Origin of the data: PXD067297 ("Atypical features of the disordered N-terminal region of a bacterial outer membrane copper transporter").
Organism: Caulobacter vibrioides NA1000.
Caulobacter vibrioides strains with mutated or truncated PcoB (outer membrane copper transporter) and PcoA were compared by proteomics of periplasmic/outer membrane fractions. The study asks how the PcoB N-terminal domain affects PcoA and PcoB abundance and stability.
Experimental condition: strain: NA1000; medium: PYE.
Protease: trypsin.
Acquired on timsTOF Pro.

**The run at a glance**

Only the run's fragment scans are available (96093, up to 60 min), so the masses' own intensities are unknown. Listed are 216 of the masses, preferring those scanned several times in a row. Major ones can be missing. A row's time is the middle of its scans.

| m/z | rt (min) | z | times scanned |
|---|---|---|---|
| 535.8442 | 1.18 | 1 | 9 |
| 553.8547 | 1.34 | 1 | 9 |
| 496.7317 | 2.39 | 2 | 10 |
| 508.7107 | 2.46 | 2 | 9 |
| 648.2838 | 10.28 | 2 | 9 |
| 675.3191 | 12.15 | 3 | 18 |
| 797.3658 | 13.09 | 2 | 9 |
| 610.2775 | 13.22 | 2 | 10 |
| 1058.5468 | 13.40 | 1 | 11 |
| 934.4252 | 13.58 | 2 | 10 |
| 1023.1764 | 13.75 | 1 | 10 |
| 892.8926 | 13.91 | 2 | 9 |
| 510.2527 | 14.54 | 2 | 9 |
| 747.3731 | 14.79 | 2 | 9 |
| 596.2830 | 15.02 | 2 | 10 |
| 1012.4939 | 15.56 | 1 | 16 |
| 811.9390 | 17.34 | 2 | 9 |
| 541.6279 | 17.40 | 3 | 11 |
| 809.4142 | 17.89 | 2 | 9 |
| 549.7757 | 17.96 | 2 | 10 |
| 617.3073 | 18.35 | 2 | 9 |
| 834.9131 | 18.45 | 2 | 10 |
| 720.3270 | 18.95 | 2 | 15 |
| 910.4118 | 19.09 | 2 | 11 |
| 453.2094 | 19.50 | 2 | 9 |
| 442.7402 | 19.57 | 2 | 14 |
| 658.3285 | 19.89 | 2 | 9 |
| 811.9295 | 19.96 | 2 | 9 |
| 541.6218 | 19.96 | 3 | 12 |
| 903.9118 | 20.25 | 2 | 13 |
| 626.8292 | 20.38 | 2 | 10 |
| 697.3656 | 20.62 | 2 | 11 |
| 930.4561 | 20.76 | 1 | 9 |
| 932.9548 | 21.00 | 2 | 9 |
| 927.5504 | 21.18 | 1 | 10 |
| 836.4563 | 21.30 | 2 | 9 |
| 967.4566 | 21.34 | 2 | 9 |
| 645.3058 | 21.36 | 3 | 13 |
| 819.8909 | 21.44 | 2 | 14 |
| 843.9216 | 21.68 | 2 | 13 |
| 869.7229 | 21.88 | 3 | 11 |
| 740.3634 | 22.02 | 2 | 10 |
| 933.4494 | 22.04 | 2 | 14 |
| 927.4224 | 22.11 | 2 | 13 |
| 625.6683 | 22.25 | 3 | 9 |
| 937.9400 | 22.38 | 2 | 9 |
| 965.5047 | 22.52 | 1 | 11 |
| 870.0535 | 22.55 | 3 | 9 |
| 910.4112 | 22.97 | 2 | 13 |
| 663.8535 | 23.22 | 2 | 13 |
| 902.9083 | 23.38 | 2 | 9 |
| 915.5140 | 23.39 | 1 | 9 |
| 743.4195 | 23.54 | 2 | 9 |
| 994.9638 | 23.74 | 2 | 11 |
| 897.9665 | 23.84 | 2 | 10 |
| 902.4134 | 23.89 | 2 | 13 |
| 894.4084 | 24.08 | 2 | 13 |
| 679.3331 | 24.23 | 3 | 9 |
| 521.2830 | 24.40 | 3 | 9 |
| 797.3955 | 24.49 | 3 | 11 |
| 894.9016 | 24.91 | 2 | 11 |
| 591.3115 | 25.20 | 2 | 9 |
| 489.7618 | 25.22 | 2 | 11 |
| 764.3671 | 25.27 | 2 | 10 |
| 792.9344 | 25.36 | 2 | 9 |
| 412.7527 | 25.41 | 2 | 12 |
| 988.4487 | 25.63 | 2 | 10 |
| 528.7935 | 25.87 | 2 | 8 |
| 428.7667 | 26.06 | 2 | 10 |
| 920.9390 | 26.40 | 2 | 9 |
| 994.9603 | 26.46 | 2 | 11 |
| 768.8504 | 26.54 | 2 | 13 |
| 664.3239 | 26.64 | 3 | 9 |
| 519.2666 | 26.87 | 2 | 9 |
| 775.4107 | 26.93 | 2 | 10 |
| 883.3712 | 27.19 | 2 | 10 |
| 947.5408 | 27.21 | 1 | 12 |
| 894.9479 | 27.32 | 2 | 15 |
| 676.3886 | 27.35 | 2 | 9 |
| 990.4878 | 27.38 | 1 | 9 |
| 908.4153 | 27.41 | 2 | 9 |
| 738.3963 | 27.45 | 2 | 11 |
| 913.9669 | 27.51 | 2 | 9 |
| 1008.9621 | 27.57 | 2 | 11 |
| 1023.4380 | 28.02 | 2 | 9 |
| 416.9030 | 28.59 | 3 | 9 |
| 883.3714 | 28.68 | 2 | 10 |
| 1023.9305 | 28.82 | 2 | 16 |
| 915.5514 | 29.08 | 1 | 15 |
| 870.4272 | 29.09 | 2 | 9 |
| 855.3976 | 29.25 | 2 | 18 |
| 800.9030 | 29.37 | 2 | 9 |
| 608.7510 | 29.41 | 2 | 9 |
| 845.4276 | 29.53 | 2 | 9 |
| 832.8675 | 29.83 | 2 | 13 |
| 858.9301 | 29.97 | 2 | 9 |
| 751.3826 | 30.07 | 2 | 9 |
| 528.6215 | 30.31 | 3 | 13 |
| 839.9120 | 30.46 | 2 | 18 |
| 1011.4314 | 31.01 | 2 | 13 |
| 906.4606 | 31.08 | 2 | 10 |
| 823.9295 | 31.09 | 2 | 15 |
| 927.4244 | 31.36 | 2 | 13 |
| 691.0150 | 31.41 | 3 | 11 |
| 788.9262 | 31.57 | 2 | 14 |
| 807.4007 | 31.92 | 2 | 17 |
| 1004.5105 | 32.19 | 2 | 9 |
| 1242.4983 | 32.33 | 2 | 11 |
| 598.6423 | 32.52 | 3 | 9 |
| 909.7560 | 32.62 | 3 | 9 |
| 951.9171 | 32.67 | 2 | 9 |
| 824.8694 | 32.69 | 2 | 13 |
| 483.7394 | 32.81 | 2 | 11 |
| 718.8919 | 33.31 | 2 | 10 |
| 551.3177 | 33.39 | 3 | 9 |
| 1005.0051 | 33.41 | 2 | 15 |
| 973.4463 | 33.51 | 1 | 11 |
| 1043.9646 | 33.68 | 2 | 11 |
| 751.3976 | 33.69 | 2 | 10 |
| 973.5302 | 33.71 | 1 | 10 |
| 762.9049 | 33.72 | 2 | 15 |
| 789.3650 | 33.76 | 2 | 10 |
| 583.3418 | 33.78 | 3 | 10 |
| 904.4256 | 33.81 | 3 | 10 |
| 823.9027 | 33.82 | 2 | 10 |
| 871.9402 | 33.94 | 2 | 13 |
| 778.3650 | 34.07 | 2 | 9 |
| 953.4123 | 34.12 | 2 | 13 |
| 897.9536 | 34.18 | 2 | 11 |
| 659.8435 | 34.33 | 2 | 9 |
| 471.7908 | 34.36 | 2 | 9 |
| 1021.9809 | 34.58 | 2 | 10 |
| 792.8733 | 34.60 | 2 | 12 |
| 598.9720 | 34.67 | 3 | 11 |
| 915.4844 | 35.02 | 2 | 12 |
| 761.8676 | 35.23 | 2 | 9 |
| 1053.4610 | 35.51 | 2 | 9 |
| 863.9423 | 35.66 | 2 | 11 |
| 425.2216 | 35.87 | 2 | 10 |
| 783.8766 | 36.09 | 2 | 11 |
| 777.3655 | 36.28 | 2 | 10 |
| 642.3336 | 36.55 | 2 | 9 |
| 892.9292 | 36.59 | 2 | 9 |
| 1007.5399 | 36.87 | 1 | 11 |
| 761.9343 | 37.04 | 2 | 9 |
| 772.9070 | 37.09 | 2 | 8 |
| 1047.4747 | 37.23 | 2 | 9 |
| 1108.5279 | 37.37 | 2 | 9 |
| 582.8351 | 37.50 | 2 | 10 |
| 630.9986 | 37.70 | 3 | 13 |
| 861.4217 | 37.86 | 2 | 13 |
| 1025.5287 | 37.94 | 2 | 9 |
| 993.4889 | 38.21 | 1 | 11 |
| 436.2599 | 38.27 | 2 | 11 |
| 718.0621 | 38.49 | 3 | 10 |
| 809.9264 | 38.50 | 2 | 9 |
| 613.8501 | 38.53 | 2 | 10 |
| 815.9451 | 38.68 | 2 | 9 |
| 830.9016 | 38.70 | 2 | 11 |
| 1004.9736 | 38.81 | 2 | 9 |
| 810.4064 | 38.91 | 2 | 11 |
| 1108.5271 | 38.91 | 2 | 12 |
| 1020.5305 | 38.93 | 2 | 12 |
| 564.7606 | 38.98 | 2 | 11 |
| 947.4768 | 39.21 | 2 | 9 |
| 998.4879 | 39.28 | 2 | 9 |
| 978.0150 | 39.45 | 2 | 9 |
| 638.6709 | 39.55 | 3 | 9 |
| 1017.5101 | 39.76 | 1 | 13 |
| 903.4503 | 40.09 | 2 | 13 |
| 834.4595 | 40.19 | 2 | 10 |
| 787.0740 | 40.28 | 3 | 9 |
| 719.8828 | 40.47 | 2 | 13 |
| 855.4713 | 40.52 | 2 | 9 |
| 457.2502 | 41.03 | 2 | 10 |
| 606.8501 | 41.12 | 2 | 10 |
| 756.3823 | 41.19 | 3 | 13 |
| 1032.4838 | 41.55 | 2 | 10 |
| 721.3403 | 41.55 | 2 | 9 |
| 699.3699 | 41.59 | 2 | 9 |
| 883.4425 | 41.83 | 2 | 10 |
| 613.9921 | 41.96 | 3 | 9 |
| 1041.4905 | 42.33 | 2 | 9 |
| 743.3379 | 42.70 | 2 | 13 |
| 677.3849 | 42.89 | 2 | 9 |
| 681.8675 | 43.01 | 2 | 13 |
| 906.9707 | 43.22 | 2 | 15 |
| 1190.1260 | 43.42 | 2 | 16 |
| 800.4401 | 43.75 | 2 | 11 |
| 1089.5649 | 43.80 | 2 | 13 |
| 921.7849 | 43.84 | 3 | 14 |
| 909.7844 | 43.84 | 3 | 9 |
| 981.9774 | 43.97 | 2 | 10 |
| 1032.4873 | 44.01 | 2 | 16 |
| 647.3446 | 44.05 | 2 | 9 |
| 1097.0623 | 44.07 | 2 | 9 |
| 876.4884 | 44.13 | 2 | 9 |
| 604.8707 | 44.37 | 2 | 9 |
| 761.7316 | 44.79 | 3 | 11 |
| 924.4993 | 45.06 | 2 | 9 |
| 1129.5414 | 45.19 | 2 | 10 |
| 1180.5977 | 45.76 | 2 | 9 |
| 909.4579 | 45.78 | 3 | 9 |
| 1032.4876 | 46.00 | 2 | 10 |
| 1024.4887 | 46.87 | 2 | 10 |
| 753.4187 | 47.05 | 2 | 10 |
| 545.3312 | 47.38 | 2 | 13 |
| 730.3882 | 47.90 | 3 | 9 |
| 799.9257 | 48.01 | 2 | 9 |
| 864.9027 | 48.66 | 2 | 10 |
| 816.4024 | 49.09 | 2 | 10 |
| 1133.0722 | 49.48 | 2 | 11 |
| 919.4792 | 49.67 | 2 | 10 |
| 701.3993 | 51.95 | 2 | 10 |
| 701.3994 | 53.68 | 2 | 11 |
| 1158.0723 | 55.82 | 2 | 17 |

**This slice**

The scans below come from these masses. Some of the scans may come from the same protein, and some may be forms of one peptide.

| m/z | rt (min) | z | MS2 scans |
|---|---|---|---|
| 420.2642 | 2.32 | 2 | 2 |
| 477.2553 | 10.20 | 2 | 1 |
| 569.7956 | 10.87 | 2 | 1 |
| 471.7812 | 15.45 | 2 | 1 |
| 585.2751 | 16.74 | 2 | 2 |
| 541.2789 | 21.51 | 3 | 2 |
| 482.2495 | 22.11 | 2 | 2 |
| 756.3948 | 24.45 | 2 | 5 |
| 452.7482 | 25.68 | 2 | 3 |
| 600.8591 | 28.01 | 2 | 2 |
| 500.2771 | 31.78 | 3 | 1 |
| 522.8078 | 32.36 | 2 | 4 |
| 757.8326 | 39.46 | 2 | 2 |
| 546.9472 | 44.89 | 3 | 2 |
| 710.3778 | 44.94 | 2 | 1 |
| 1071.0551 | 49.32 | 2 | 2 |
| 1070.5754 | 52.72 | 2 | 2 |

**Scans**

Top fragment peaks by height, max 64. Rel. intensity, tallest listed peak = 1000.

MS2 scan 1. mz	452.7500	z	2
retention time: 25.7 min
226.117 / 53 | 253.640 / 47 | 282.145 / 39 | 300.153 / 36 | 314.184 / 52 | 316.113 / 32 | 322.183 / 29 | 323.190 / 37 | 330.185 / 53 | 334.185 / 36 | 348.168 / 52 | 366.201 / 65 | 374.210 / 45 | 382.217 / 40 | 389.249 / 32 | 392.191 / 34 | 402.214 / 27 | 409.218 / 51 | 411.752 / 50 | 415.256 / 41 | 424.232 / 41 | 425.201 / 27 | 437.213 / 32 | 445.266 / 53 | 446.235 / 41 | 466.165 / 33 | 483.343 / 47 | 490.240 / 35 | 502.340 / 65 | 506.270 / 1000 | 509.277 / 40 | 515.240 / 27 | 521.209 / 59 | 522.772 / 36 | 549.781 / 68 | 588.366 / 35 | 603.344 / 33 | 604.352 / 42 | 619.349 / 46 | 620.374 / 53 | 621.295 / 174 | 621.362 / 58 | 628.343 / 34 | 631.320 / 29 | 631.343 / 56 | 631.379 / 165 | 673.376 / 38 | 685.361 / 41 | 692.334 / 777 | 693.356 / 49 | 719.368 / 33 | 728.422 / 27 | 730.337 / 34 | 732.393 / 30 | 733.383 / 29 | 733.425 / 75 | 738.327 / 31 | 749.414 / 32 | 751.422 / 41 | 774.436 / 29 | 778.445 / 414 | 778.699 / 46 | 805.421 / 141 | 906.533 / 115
Matched peaks: 322.183 (y2) | 409.218 (y3) | 506.270 (y4) | 253.640 (y4(2+)) | 621.295 (y5) | 692.334 (y6) | 805.421 (y7) | 392.191 (y3-17) | 300.153 (LAD internal)
Leading candidate: VLADPSFR, 0.99

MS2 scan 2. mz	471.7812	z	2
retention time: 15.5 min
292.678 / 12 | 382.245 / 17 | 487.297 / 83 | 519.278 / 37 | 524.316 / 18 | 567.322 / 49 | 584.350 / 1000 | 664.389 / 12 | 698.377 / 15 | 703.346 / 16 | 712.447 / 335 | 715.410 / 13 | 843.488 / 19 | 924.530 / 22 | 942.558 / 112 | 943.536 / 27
Matched peaks: 487.297 (y5) | 584.350 (y6) | 292.678 (y6(2+)) | 712.447 (y7) | 843.488 (y8) | 567.322 (y6-17) | 942.558 (prec)
Leading candidate: VMKPGAALR, 0.99

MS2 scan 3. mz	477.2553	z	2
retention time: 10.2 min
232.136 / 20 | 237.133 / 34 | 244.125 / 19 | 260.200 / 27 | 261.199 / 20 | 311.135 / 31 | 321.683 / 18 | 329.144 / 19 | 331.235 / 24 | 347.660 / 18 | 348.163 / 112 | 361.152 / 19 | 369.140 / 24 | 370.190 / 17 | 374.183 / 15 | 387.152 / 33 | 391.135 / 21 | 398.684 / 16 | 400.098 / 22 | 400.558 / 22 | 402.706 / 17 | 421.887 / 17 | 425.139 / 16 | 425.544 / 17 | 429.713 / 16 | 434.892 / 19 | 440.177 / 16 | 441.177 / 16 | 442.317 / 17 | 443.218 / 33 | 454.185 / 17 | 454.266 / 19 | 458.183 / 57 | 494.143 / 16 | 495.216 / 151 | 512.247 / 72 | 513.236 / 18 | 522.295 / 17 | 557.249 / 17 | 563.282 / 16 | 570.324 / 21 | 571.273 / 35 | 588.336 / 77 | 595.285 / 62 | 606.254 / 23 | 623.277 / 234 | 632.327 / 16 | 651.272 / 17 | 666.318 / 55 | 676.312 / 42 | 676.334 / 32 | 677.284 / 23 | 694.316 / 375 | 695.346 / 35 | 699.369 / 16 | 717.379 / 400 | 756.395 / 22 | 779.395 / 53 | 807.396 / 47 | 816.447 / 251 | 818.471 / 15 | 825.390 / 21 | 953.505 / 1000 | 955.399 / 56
Matched peaks: 260.200 (y2) | 331.235 (y3) | 588.336 (y5) | 717.379 (y6) | 816.447 (y7) | 237.133 (b2) | 495.216 (b4) | 623.277 (b5) | 694.316 (b6) | 347.660 (b6(2+)) | 807.396 (b7) | 570.324 (y5-18) | 699.369 (y6-18) | 348.163 (b3-18) | 606.254 (b5-17) | 676.312 (b6-18) | 677.284 (b6-17) | 595.285 (a5) | 666.318 (a6) | 953.505 (prec) | 311.135 (EQA-18 internal) | 329.144 (EQA internal) | 369.140 (EEQ-18 internal) | 387.152 (EEQ internal)
Leading candidate: HVEEQALK, 0.99

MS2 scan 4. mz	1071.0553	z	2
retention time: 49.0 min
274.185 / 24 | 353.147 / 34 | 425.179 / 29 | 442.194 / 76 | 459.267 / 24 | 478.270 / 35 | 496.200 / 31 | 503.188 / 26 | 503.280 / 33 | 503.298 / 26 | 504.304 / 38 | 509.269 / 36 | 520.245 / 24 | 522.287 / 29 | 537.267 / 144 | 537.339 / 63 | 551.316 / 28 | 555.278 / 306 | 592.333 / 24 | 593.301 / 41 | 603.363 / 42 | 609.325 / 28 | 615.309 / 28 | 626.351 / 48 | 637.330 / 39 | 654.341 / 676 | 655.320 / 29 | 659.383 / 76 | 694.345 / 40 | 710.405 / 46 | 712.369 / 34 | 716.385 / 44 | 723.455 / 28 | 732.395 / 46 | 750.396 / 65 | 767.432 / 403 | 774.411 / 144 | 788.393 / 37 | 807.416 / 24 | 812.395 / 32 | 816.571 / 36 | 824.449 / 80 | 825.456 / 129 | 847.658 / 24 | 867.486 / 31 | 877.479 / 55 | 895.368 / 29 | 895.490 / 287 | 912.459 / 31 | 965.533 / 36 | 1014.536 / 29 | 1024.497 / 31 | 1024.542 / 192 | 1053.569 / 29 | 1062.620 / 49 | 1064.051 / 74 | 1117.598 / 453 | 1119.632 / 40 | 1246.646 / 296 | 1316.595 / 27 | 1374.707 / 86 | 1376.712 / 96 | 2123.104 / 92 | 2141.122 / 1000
Matched peaks: 274.185 (y2) | 503.298 (y5) | 659.383 (y7) | 774.411 (y8) | 1117.598 (y11) | 1246.646 (y12) | 1374.707 (y14) | 965.533 (y19(2+)) | 442.194 (b4) | 555.278 (b5) | 654.341 (b6) | 767.432 (b7) | 824.449 (b8) | 895.490 (b9) | 1024.542 (b10) | 615.309 (y12-17(2+)) | 537.267 (b5-18) | 637.330 (b6-17) | 750.396 (b7-17) | 807.416 (b8-17) | 877.479 (b9-18) | 626.351 (a6) | 2141.122 (prec)
Leading candidate: NPETLVIGAEPFVN[Deamidated]GVASAVR, 0.85 or another sequence or form, 0.15

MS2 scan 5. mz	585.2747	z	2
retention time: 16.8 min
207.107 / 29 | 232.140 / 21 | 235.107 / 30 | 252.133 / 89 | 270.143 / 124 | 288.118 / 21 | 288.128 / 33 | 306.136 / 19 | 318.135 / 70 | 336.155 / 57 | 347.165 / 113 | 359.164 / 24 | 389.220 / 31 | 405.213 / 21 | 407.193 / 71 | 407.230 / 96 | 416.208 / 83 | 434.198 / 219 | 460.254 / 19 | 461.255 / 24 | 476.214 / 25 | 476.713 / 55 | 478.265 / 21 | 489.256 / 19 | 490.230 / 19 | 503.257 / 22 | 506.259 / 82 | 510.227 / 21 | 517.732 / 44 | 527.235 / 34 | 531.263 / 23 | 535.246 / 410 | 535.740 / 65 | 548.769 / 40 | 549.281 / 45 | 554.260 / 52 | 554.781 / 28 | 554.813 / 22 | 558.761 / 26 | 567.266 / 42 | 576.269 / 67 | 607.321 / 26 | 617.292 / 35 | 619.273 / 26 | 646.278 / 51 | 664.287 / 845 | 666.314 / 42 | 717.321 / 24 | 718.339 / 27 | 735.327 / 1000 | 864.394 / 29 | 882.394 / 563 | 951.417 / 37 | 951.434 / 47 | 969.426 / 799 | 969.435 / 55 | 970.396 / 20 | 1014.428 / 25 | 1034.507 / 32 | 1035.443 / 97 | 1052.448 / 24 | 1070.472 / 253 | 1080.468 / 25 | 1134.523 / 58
Matched peaks: 232.140 (y2) | 347.165 (y3) | 434.198 (y4) | 535.246 (y5) | 664.287 (y6) | 735.327 (y7) | 882.394 (y8) | 969.426 (y9) | 1070.472 (y10) | 535.740 (y10(2+)) | 506.259 (b5) | 646.278 (y6-18) | 717.321 (y7-18) | 359.164 (y7-18(2+)) | 951.417 (y9-18) | 476.214 (y9-18(2+)) | 270.143 (b3-18) | 617.292 (b6-18) | 718.339 (b7-18) | 478.265 (a5) | 576.269 (prec-18(2+)) | 235.107 (SF internal) | 336.155 (TSF internal) | 407.193 (TSFA internal)
Leading candidate: VTSFAETSDGR, 0.99

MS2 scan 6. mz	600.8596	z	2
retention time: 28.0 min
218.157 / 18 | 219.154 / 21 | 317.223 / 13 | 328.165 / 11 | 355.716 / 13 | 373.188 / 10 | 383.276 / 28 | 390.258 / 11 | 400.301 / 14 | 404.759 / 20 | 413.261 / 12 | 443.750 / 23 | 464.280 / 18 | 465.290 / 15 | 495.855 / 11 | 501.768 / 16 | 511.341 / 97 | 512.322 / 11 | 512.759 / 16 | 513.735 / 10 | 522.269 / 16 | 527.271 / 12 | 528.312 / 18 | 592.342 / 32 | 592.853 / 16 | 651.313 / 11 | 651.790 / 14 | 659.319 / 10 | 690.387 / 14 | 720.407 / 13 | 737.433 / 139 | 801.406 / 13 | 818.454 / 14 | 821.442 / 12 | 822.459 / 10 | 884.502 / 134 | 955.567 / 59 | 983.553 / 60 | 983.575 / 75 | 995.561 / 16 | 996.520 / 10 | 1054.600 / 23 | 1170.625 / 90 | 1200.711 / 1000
Matched peaks: 317.223 (y3) | 464.280 (y4) | 690.387 (y6) | 818.454 (y7) | 383.276 (b3) | 511.341 (b4) | 737.433 (b6) | 884.502 (b7) | 983.575 (b8) | 1054.600 (b9) | 801.406 (y7-17) | 720.407 (b6-17) | 592.342 (prec-17(2+)) | 1200.711 (prec)
Leading candidate: RLIQPEFVAK, 0.99

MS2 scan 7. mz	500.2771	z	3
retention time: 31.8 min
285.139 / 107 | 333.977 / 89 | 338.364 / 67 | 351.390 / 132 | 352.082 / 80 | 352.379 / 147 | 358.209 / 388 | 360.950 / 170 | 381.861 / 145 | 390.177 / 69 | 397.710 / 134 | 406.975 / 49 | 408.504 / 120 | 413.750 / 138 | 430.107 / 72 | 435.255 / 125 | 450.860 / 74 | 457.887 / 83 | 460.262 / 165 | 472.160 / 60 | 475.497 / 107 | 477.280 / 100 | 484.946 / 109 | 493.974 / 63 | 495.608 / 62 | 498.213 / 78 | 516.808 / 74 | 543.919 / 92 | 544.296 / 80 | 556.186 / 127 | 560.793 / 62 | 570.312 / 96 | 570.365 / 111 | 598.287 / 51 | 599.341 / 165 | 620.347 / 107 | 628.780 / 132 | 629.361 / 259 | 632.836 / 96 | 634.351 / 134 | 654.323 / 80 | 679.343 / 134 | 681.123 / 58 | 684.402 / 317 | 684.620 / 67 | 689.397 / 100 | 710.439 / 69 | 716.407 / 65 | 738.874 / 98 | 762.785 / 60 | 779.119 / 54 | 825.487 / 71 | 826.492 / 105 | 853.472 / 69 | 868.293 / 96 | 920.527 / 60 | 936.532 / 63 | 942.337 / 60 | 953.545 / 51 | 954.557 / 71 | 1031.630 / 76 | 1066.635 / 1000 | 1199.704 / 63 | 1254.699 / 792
Matched peaks: 358.209 (y4) | 825.487 (y8) | 953.545 (y9) | 477.280 (y9(2+)) | 1066.635 (y10) | 599.341 (y11(2+)) | 1254.699 (y12) | 684.402 (y13(2+)) | 936.532 (y9-17)
Leading candidate: MIGMIQTRPLPGGK, 0.99

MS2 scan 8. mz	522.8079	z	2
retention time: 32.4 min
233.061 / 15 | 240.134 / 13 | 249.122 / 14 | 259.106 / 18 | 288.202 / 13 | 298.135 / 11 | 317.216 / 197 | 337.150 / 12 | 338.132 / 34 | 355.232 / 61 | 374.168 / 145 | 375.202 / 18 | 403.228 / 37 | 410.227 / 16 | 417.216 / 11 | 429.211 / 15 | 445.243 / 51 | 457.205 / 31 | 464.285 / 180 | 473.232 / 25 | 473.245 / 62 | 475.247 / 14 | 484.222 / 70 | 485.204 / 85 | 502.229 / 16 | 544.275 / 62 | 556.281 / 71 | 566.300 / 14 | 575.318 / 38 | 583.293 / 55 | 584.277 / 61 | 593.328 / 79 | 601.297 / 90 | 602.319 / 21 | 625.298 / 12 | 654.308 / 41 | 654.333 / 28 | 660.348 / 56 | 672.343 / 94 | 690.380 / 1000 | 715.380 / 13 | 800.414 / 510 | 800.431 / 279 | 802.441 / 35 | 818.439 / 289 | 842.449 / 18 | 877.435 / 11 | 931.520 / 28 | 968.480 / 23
Against scan 6, this peptide measures about 156.10 Da lighter. Shared peaks include that scan's y3, y4, y6 and y7. Shifted by that mass: that scan's b4 to 355.232 (b3 here).
Matched peaks: 317.216 (y3) | 464.285 (y4) | 593.328 (y5) | 690.380 (y6) | 818.439 (y7) | 931.520 (y8) | 355.232 (b3) | 575.318 (y5-18) | 800.431 (y7-18) | 374.168 (PEF internal) | 502.229 (QPEF internal) | 544.275 (PEFVA internal)
Leading candidate: LIQPEFVAK, 0.99

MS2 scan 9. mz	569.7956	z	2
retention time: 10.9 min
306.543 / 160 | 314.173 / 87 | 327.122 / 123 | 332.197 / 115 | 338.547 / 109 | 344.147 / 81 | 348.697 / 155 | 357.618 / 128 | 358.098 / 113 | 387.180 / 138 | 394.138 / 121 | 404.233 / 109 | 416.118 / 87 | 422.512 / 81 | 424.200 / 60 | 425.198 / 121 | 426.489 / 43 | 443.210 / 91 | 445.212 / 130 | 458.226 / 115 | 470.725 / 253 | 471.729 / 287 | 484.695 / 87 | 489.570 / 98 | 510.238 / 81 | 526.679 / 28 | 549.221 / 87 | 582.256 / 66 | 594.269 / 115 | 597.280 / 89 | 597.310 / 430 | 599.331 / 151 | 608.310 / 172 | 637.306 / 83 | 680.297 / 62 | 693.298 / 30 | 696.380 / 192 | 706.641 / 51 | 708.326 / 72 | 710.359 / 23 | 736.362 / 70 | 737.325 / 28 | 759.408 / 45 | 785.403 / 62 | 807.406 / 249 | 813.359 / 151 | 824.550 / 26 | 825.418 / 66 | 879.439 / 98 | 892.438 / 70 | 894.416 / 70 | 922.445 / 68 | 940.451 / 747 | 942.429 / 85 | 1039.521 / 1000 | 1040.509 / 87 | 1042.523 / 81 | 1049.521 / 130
Matched peaks: no assignments
Leading candidate: no peptide assigned

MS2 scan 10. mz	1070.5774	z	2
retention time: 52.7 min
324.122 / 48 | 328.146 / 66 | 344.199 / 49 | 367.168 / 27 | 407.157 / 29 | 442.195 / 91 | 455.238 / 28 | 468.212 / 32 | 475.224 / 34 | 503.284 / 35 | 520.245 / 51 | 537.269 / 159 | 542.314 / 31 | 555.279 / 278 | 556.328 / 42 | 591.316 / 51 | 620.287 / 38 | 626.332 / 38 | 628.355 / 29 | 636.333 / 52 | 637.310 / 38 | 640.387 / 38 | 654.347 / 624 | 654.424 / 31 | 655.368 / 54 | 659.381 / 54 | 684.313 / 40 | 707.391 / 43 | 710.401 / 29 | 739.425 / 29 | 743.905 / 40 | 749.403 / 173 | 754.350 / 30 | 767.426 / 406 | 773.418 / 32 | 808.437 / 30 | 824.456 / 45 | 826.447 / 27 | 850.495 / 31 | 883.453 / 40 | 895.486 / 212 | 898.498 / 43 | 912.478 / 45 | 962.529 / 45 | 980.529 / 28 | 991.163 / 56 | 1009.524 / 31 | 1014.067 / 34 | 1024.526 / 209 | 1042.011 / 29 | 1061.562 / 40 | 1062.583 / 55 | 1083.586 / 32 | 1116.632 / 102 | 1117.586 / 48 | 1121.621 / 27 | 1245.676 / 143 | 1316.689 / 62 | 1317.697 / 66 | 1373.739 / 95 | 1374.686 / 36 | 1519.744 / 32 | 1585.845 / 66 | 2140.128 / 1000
Relative to scan 4, the neutral mass is about 0.96 Da lighter. Shared peaks include that scan's b4, b5, b6, b7, b8, b9, b10 and y7. Shifted by that mass: scan 4's y11 to 1116.632, y12 to 1245.676, y14 to 1373.739.
Matched peaks: 659.381 (y7) | 773.418 (y8) | 1116.632 (y11) | 1245.676 (y12) | 1316.689 (y13) | 1373.739 (y14) | 743.905 (y15(2+)) | 1585.845 (y16) | 442.195 (b4) | 555.279 (b5) | 654.347 (b6) | 767.426 (b7) | 824.456 (b8) | 895.486 (b9) | 1024.526 (b10) | 324.122 (b3-17) | 537.269 (b5-18) | 636.333 (b6-18) | 637.310 (b6-17) | 1061.562 (prec-18(2+)) | 344.199 (PFV internal) | 1317.697 (y13+i)
Leading candidate: NPETLVIGAEPFVNGVASAVR, 0.90

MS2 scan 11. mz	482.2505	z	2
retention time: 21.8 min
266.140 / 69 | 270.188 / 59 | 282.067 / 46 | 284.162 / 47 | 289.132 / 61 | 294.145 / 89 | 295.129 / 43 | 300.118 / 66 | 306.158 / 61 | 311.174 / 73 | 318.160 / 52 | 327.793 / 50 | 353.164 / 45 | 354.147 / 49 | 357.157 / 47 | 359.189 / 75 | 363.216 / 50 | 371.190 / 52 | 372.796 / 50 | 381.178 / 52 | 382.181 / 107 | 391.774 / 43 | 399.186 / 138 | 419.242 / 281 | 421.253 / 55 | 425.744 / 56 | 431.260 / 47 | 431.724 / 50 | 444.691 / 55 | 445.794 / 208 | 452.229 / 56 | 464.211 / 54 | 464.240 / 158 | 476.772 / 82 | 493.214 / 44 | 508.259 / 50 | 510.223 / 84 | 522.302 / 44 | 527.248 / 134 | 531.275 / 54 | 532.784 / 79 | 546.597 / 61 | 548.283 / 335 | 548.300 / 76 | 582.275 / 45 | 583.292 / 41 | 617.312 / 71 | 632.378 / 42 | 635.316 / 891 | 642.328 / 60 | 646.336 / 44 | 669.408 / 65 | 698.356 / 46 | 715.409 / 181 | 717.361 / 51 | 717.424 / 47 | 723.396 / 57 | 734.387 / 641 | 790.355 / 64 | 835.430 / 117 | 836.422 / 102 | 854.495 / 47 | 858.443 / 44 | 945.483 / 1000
Matched peaks: 306.158 (y2) | 419.242 (y3) | 548.283 (y4) | 635.316 (y5) | 318.160 (y5(2+)) | 734.387 (y6) | 835.430 (y7) | 289.132 (y2-17) | 717.361 (y6-17) | 311.174 (b3-18) | 399.186 (b4-17) | 527.248 (b5-18)
Leading candidate: QTVSEIMR, 0.99

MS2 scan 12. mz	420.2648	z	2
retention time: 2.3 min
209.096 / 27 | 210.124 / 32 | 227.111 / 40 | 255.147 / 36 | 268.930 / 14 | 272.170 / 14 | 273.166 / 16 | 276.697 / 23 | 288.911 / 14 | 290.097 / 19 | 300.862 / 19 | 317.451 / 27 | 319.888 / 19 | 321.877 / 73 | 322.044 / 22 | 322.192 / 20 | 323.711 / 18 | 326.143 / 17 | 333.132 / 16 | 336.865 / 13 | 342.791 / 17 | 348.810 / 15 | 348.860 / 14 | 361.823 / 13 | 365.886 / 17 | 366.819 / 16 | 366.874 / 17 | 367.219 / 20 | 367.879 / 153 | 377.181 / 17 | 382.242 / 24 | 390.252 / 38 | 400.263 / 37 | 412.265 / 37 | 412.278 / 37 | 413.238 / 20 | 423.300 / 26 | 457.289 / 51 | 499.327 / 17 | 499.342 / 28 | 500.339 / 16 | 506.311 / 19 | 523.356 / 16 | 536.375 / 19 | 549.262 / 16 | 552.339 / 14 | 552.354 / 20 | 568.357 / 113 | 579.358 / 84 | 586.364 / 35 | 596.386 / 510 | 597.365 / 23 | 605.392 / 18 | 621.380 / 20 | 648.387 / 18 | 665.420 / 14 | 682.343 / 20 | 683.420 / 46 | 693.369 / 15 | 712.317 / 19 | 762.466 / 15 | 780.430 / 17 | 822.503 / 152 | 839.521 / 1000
Matched peaks: 272.170 (y2) | 400.263 (y3) | 499.342 (y4) | 596.386 (y5) | 568.357 (b5) | 665.420 (b6) | 255.147 (y2-17) | 579.358 (y5-17) | 227.111 (b2-17) | 648.387 (b6-17) | 839.521 (prec)
Leading candidate: SRPVKPR, 0.98

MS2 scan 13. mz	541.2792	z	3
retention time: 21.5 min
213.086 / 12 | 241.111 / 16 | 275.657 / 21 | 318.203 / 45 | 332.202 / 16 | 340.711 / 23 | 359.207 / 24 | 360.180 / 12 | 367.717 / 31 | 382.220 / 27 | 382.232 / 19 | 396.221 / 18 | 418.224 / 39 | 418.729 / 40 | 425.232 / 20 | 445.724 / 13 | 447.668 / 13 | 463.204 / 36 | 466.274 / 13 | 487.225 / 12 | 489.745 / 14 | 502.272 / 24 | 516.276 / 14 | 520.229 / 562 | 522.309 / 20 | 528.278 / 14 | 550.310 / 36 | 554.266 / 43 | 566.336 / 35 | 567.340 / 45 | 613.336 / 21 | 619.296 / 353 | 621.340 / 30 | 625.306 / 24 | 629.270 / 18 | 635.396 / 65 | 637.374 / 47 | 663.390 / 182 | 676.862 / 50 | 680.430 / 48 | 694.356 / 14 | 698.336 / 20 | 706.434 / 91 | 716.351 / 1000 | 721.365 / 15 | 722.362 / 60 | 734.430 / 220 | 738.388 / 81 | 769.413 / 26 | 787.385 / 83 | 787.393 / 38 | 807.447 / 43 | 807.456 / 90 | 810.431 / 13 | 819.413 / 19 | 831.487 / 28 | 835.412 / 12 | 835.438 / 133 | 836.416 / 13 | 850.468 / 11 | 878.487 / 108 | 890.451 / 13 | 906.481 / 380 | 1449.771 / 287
Matched peaks: 463.204 (y4) | 520.229 (y5) | 619.296 (y6) | 716.351 (y7) | 787.385 (y8) | 676.862 (y13(2+)) | 1449.771 (y14) | 554.266 (b5) | 722.362 (b7) | 835.438 (b8) | 418.224 (b8(2+)) | 906.481 (b9) | 502.272 (b10(2+)) | 694.356 (a7) | 807.447 (a8) | 878.487 (a9) | 213.086 (DP internal) | 382.220 (PQR internal) | 550.310 (PQRPA internal) | 663.390 (PQRPAL internal) | 418.729 (b8(2+)+i)
Leading candidate: GDPQRPALAPVGC[Carbamidomethyl]AGR, 0.99

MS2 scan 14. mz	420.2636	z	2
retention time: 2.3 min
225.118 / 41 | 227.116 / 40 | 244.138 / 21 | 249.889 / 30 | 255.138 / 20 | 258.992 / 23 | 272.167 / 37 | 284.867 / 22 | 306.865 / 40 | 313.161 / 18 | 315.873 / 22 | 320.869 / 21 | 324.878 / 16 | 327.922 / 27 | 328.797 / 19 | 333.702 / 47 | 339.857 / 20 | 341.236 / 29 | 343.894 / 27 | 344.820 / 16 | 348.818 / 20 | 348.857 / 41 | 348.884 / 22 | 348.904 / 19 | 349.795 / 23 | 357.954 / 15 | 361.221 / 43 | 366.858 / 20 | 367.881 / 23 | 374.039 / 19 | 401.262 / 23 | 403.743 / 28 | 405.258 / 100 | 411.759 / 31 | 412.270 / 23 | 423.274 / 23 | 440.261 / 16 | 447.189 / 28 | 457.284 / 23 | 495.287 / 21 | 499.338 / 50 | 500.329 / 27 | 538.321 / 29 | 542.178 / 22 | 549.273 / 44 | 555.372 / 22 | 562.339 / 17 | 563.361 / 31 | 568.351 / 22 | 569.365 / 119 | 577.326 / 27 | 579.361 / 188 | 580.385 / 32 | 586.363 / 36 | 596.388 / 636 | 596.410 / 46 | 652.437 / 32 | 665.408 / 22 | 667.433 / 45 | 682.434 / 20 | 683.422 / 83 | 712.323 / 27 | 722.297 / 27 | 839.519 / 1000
Same precursor as scan 12 and at about the same time. The peaks in common include that scan's b5, b6, y2, y4 and y5.
Matched peaks: 272.167 (y2) | 499.338 (y4) | 596.388 (y5) | 244.138 (b2) | 440.261 (b4) | 568.351 (b5) | 665.408 (b6) | 579.361 (y5-17) | 227.116 (b2-17) | 411.759 (prec-17(2+)) | 839.519 (prec)
Leading candidate: SRPVKPR, 0.95

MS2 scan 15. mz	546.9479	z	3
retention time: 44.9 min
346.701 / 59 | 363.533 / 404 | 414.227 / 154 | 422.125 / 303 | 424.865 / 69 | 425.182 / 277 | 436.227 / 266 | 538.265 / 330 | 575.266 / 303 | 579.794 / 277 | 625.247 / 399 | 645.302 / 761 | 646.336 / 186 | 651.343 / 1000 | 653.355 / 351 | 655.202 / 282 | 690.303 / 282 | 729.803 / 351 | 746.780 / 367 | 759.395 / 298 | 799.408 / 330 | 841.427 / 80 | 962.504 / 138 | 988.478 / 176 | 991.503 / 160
Matched peaks: 538.265 (y4) | 651.343 (y5) | 414.227 (b4) | 645.302 (b6) | 841.427 (b8) | 988.478 (b9)
Leading candidate: KLGDC[Carbamidomethyl]APVFLDFTR, 0.90

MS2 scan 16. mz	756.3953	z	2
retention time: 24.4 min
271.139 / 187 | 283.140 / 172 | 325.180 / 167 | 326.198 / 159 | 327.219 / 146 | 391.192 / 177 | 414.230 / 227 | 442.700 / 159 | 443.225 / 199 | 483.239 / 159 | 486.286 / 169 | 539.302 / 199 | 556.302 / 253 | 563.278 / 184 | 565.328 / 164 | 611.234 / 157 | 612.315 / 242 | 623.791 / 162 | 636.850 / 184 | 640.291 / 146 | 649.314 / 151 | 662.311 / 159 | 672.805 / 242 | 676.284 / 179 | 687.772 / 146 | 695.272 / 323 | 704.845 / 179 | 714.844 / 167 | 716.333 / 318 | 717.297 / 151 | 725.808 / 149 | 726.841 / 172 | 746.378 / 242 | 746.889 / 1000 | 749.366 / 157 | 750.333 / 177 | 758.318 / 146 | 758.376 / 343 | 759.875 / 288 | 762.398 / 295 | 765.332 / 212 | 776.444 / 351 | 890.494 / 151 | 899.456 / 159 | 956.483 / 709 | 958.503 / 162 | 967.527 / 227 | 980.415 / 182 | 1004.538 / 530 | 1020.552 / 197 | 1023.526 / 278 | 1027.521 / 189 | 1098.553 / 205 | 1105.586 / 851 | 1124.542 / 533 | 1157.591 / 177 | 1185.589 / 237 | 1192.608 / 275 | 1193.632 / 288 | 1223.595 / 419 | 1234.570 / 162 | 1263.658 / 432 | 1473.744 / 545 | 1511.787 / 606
Matched peaks: 899.456 (y8) | 956.483 (y9) | 1027.521 (y10) | 1098.553 (y11) | 1185.589 (y12) | 414.230 (b5) | 556.302 (b7) | 1511.787 (prec)
Leading candidate: AAALSAAGPEAQEAVR, 0.90

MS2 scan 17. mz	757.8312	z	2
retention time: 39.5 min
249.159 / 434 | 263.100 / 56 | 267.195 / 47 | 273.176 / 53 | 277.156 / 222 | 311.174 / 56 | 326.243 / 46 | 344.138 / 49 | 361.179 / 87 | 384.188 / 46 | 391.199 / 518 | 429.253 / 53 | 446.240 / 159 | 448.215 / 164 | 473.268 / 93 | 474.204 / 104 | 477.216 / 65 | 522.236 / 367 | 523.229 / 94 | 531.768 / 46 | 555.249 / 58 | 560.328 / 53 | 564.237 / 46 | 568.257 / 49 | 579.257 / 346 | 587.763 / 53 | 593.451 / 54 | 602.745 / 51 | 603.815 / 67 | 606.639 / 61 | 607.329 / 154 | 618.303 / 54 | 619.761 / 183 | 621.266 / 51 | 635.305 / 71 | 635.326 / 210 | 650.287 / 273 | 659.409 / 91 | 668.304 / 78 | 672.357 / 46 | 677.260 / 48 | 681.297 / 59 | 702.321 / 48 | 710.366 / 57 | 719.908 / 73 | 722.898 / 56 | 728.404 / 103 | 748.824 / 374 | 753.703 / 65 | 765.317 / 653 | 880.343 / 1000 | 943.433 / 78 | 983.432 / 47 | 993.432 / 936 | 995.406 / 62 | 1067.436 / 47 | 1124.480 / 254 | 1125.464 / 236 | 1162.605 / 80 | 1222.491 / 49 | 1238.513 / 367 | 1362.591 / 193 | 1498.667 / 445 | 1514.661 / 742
Matched peaks: 361.179 (y3) | 448.215 (y4) | 579.257 (y5) | 650.287 (y6) | 765.317 (y7) | 880.343 (y8) | 993.432 (y9) | 1124.480 (y10) | 1238.513 (y11) | 619.761 (y11(2+)) | 277.156 (b2) | 391.199 (b3) | 522.236 (b4) | 635.326 (b5) | 1067.436 (b9) | 618.303 (b5-17) | 249.159 (a2) | 607.329 (a5) | 748.824 (prec-18(2+)) | 1514.661 (prec) | 474.204 (NMLD internal)
Leading candidate: YLNMLDDAMSGER, 0.99

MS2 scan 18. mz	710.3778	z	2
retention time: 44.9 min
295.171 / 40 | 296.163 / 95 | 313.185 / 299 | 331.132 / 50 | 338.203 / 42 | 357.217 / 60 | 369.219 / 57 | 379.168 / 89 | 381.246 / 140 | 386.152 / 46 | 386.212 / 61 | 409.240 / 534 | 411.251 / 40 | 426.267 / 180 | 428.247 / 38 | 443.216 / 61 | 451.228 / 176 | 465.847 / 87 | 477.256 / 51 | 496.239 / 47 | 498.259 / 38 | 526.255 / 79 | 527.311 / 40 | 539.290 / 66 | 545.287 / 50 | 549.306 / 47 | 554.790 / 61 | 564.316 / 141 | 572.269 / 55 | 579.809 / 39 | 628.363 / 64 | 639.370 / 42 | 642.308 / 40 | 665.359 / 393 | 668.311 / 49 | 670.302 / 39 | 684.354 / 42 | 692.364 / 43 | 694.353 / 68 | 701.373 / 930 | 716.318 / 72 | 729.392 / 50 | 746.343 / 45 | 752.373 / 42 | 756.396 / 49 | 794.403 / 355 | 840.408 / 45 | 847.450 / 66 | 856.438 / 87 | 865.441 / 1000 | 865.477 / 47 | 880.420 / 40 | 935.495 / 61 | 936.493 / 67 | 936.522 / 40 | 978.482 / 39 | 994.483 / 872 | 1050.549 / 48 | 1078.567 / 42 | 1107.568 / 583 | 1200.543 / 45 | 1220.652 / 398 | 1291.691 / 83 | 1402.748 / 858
Matched peaks: 451.228 (y3) | 564.316 (y4) | 665.359 (y5) | 794.403 (y6) | 865.441 (y7) | 994.483 (y8) | 1107.568 (y9) | 1220.652 (y10) | 1291.691 (y11) | 313.185 (b3) | 426.267 (b4) | 856.438 (b8) | 545.287 (y9-18(2+)) | 296.163 (b3-17) | 409.240 (b4-17) | 701.373 (prec-18(2+)) | 443.216 (LEAE internal)
Leading candidate: QALLEAETIFER, 0.99

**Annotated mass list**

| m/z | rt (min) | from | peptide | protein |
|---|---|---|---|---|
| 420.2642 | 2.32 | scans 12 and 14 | SRPVKPR | trmB |
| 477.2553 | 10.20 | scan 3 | HVEEQALK | trmB |
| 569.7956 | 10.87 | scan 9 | no label | - |
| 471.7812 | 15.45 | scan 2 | VMKPGAALR | trmB |
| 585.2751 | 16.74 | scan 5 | VTSFAETSDGR | Lon endopeptidase-related protein (A0A0H3C586) |
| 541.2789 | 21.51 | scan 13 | GDPQRPALAPVGC[Carbamidomethyl]AGR | Lon endopeptidase-related protein (A0A0H3C586) |
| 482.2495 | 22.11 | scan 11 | QTVSEIMR | Sodium export permease protein (A0A0H3CBI4) |
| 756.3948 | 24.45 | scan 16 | AAALSAAGPEAQEAVR | Sodium export permease protein (A0A0H3CBI4) |
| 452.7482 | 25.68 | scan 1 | VLADPSFR | trmB |
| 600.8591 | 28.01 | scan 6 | RLIQPEFVAK | trmB |
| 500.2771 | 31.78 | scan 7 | MIGMIQTRPLPGGK | Lon endopeptidase-related protein (A0A0H3C586) |
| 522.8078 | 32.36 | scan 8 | LIQPEFVAK | trmB |
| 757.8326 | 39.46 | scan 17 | YLNMLDDAMSGER | Lon endopeptidase-related protein (A0A0H3C586) |
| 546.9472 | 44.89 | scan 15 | KLGDC[Carbamidomethyl]APVFLDFTR | trmB |
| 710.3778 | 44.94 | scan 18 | QALLEAETIFER | Lon endopeptidase-related protein (A0A0H3C586) |
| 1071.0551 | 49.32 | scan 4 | NPETLVIGAEPFVN[Deamidated]GVASAVR | trmB |
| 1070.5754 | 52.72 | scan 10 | NPETLVIGAEPFVNGVASAVR | trmB |

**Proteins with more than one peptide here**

- Scans 1, 2, 3, 4, 6, 8, 10, 12, 14 and 15: 8 peptides of tRNA (guanine-N(7)-)-methyltransferase (trmB, B8GX04). These scans cover residues 19-25, 75-103, 144-153, 157-165, 181-188 and 212-225 of its 226 residues.
- Scans 5, 7, 13, 17 and 18: 5 peptides of Lon endopeptidase-related protein (CCNA_00108, A0A0H3C586). These scans cover residues 40-93 and 190-201 of its 225 residues.
- Scans 11 and 16: 2 peptides of Sodium export permease protein (CCNA_03407, A0A0H3CBI4). These scans cover residues 83-98 and 195-202 of its 476 residues.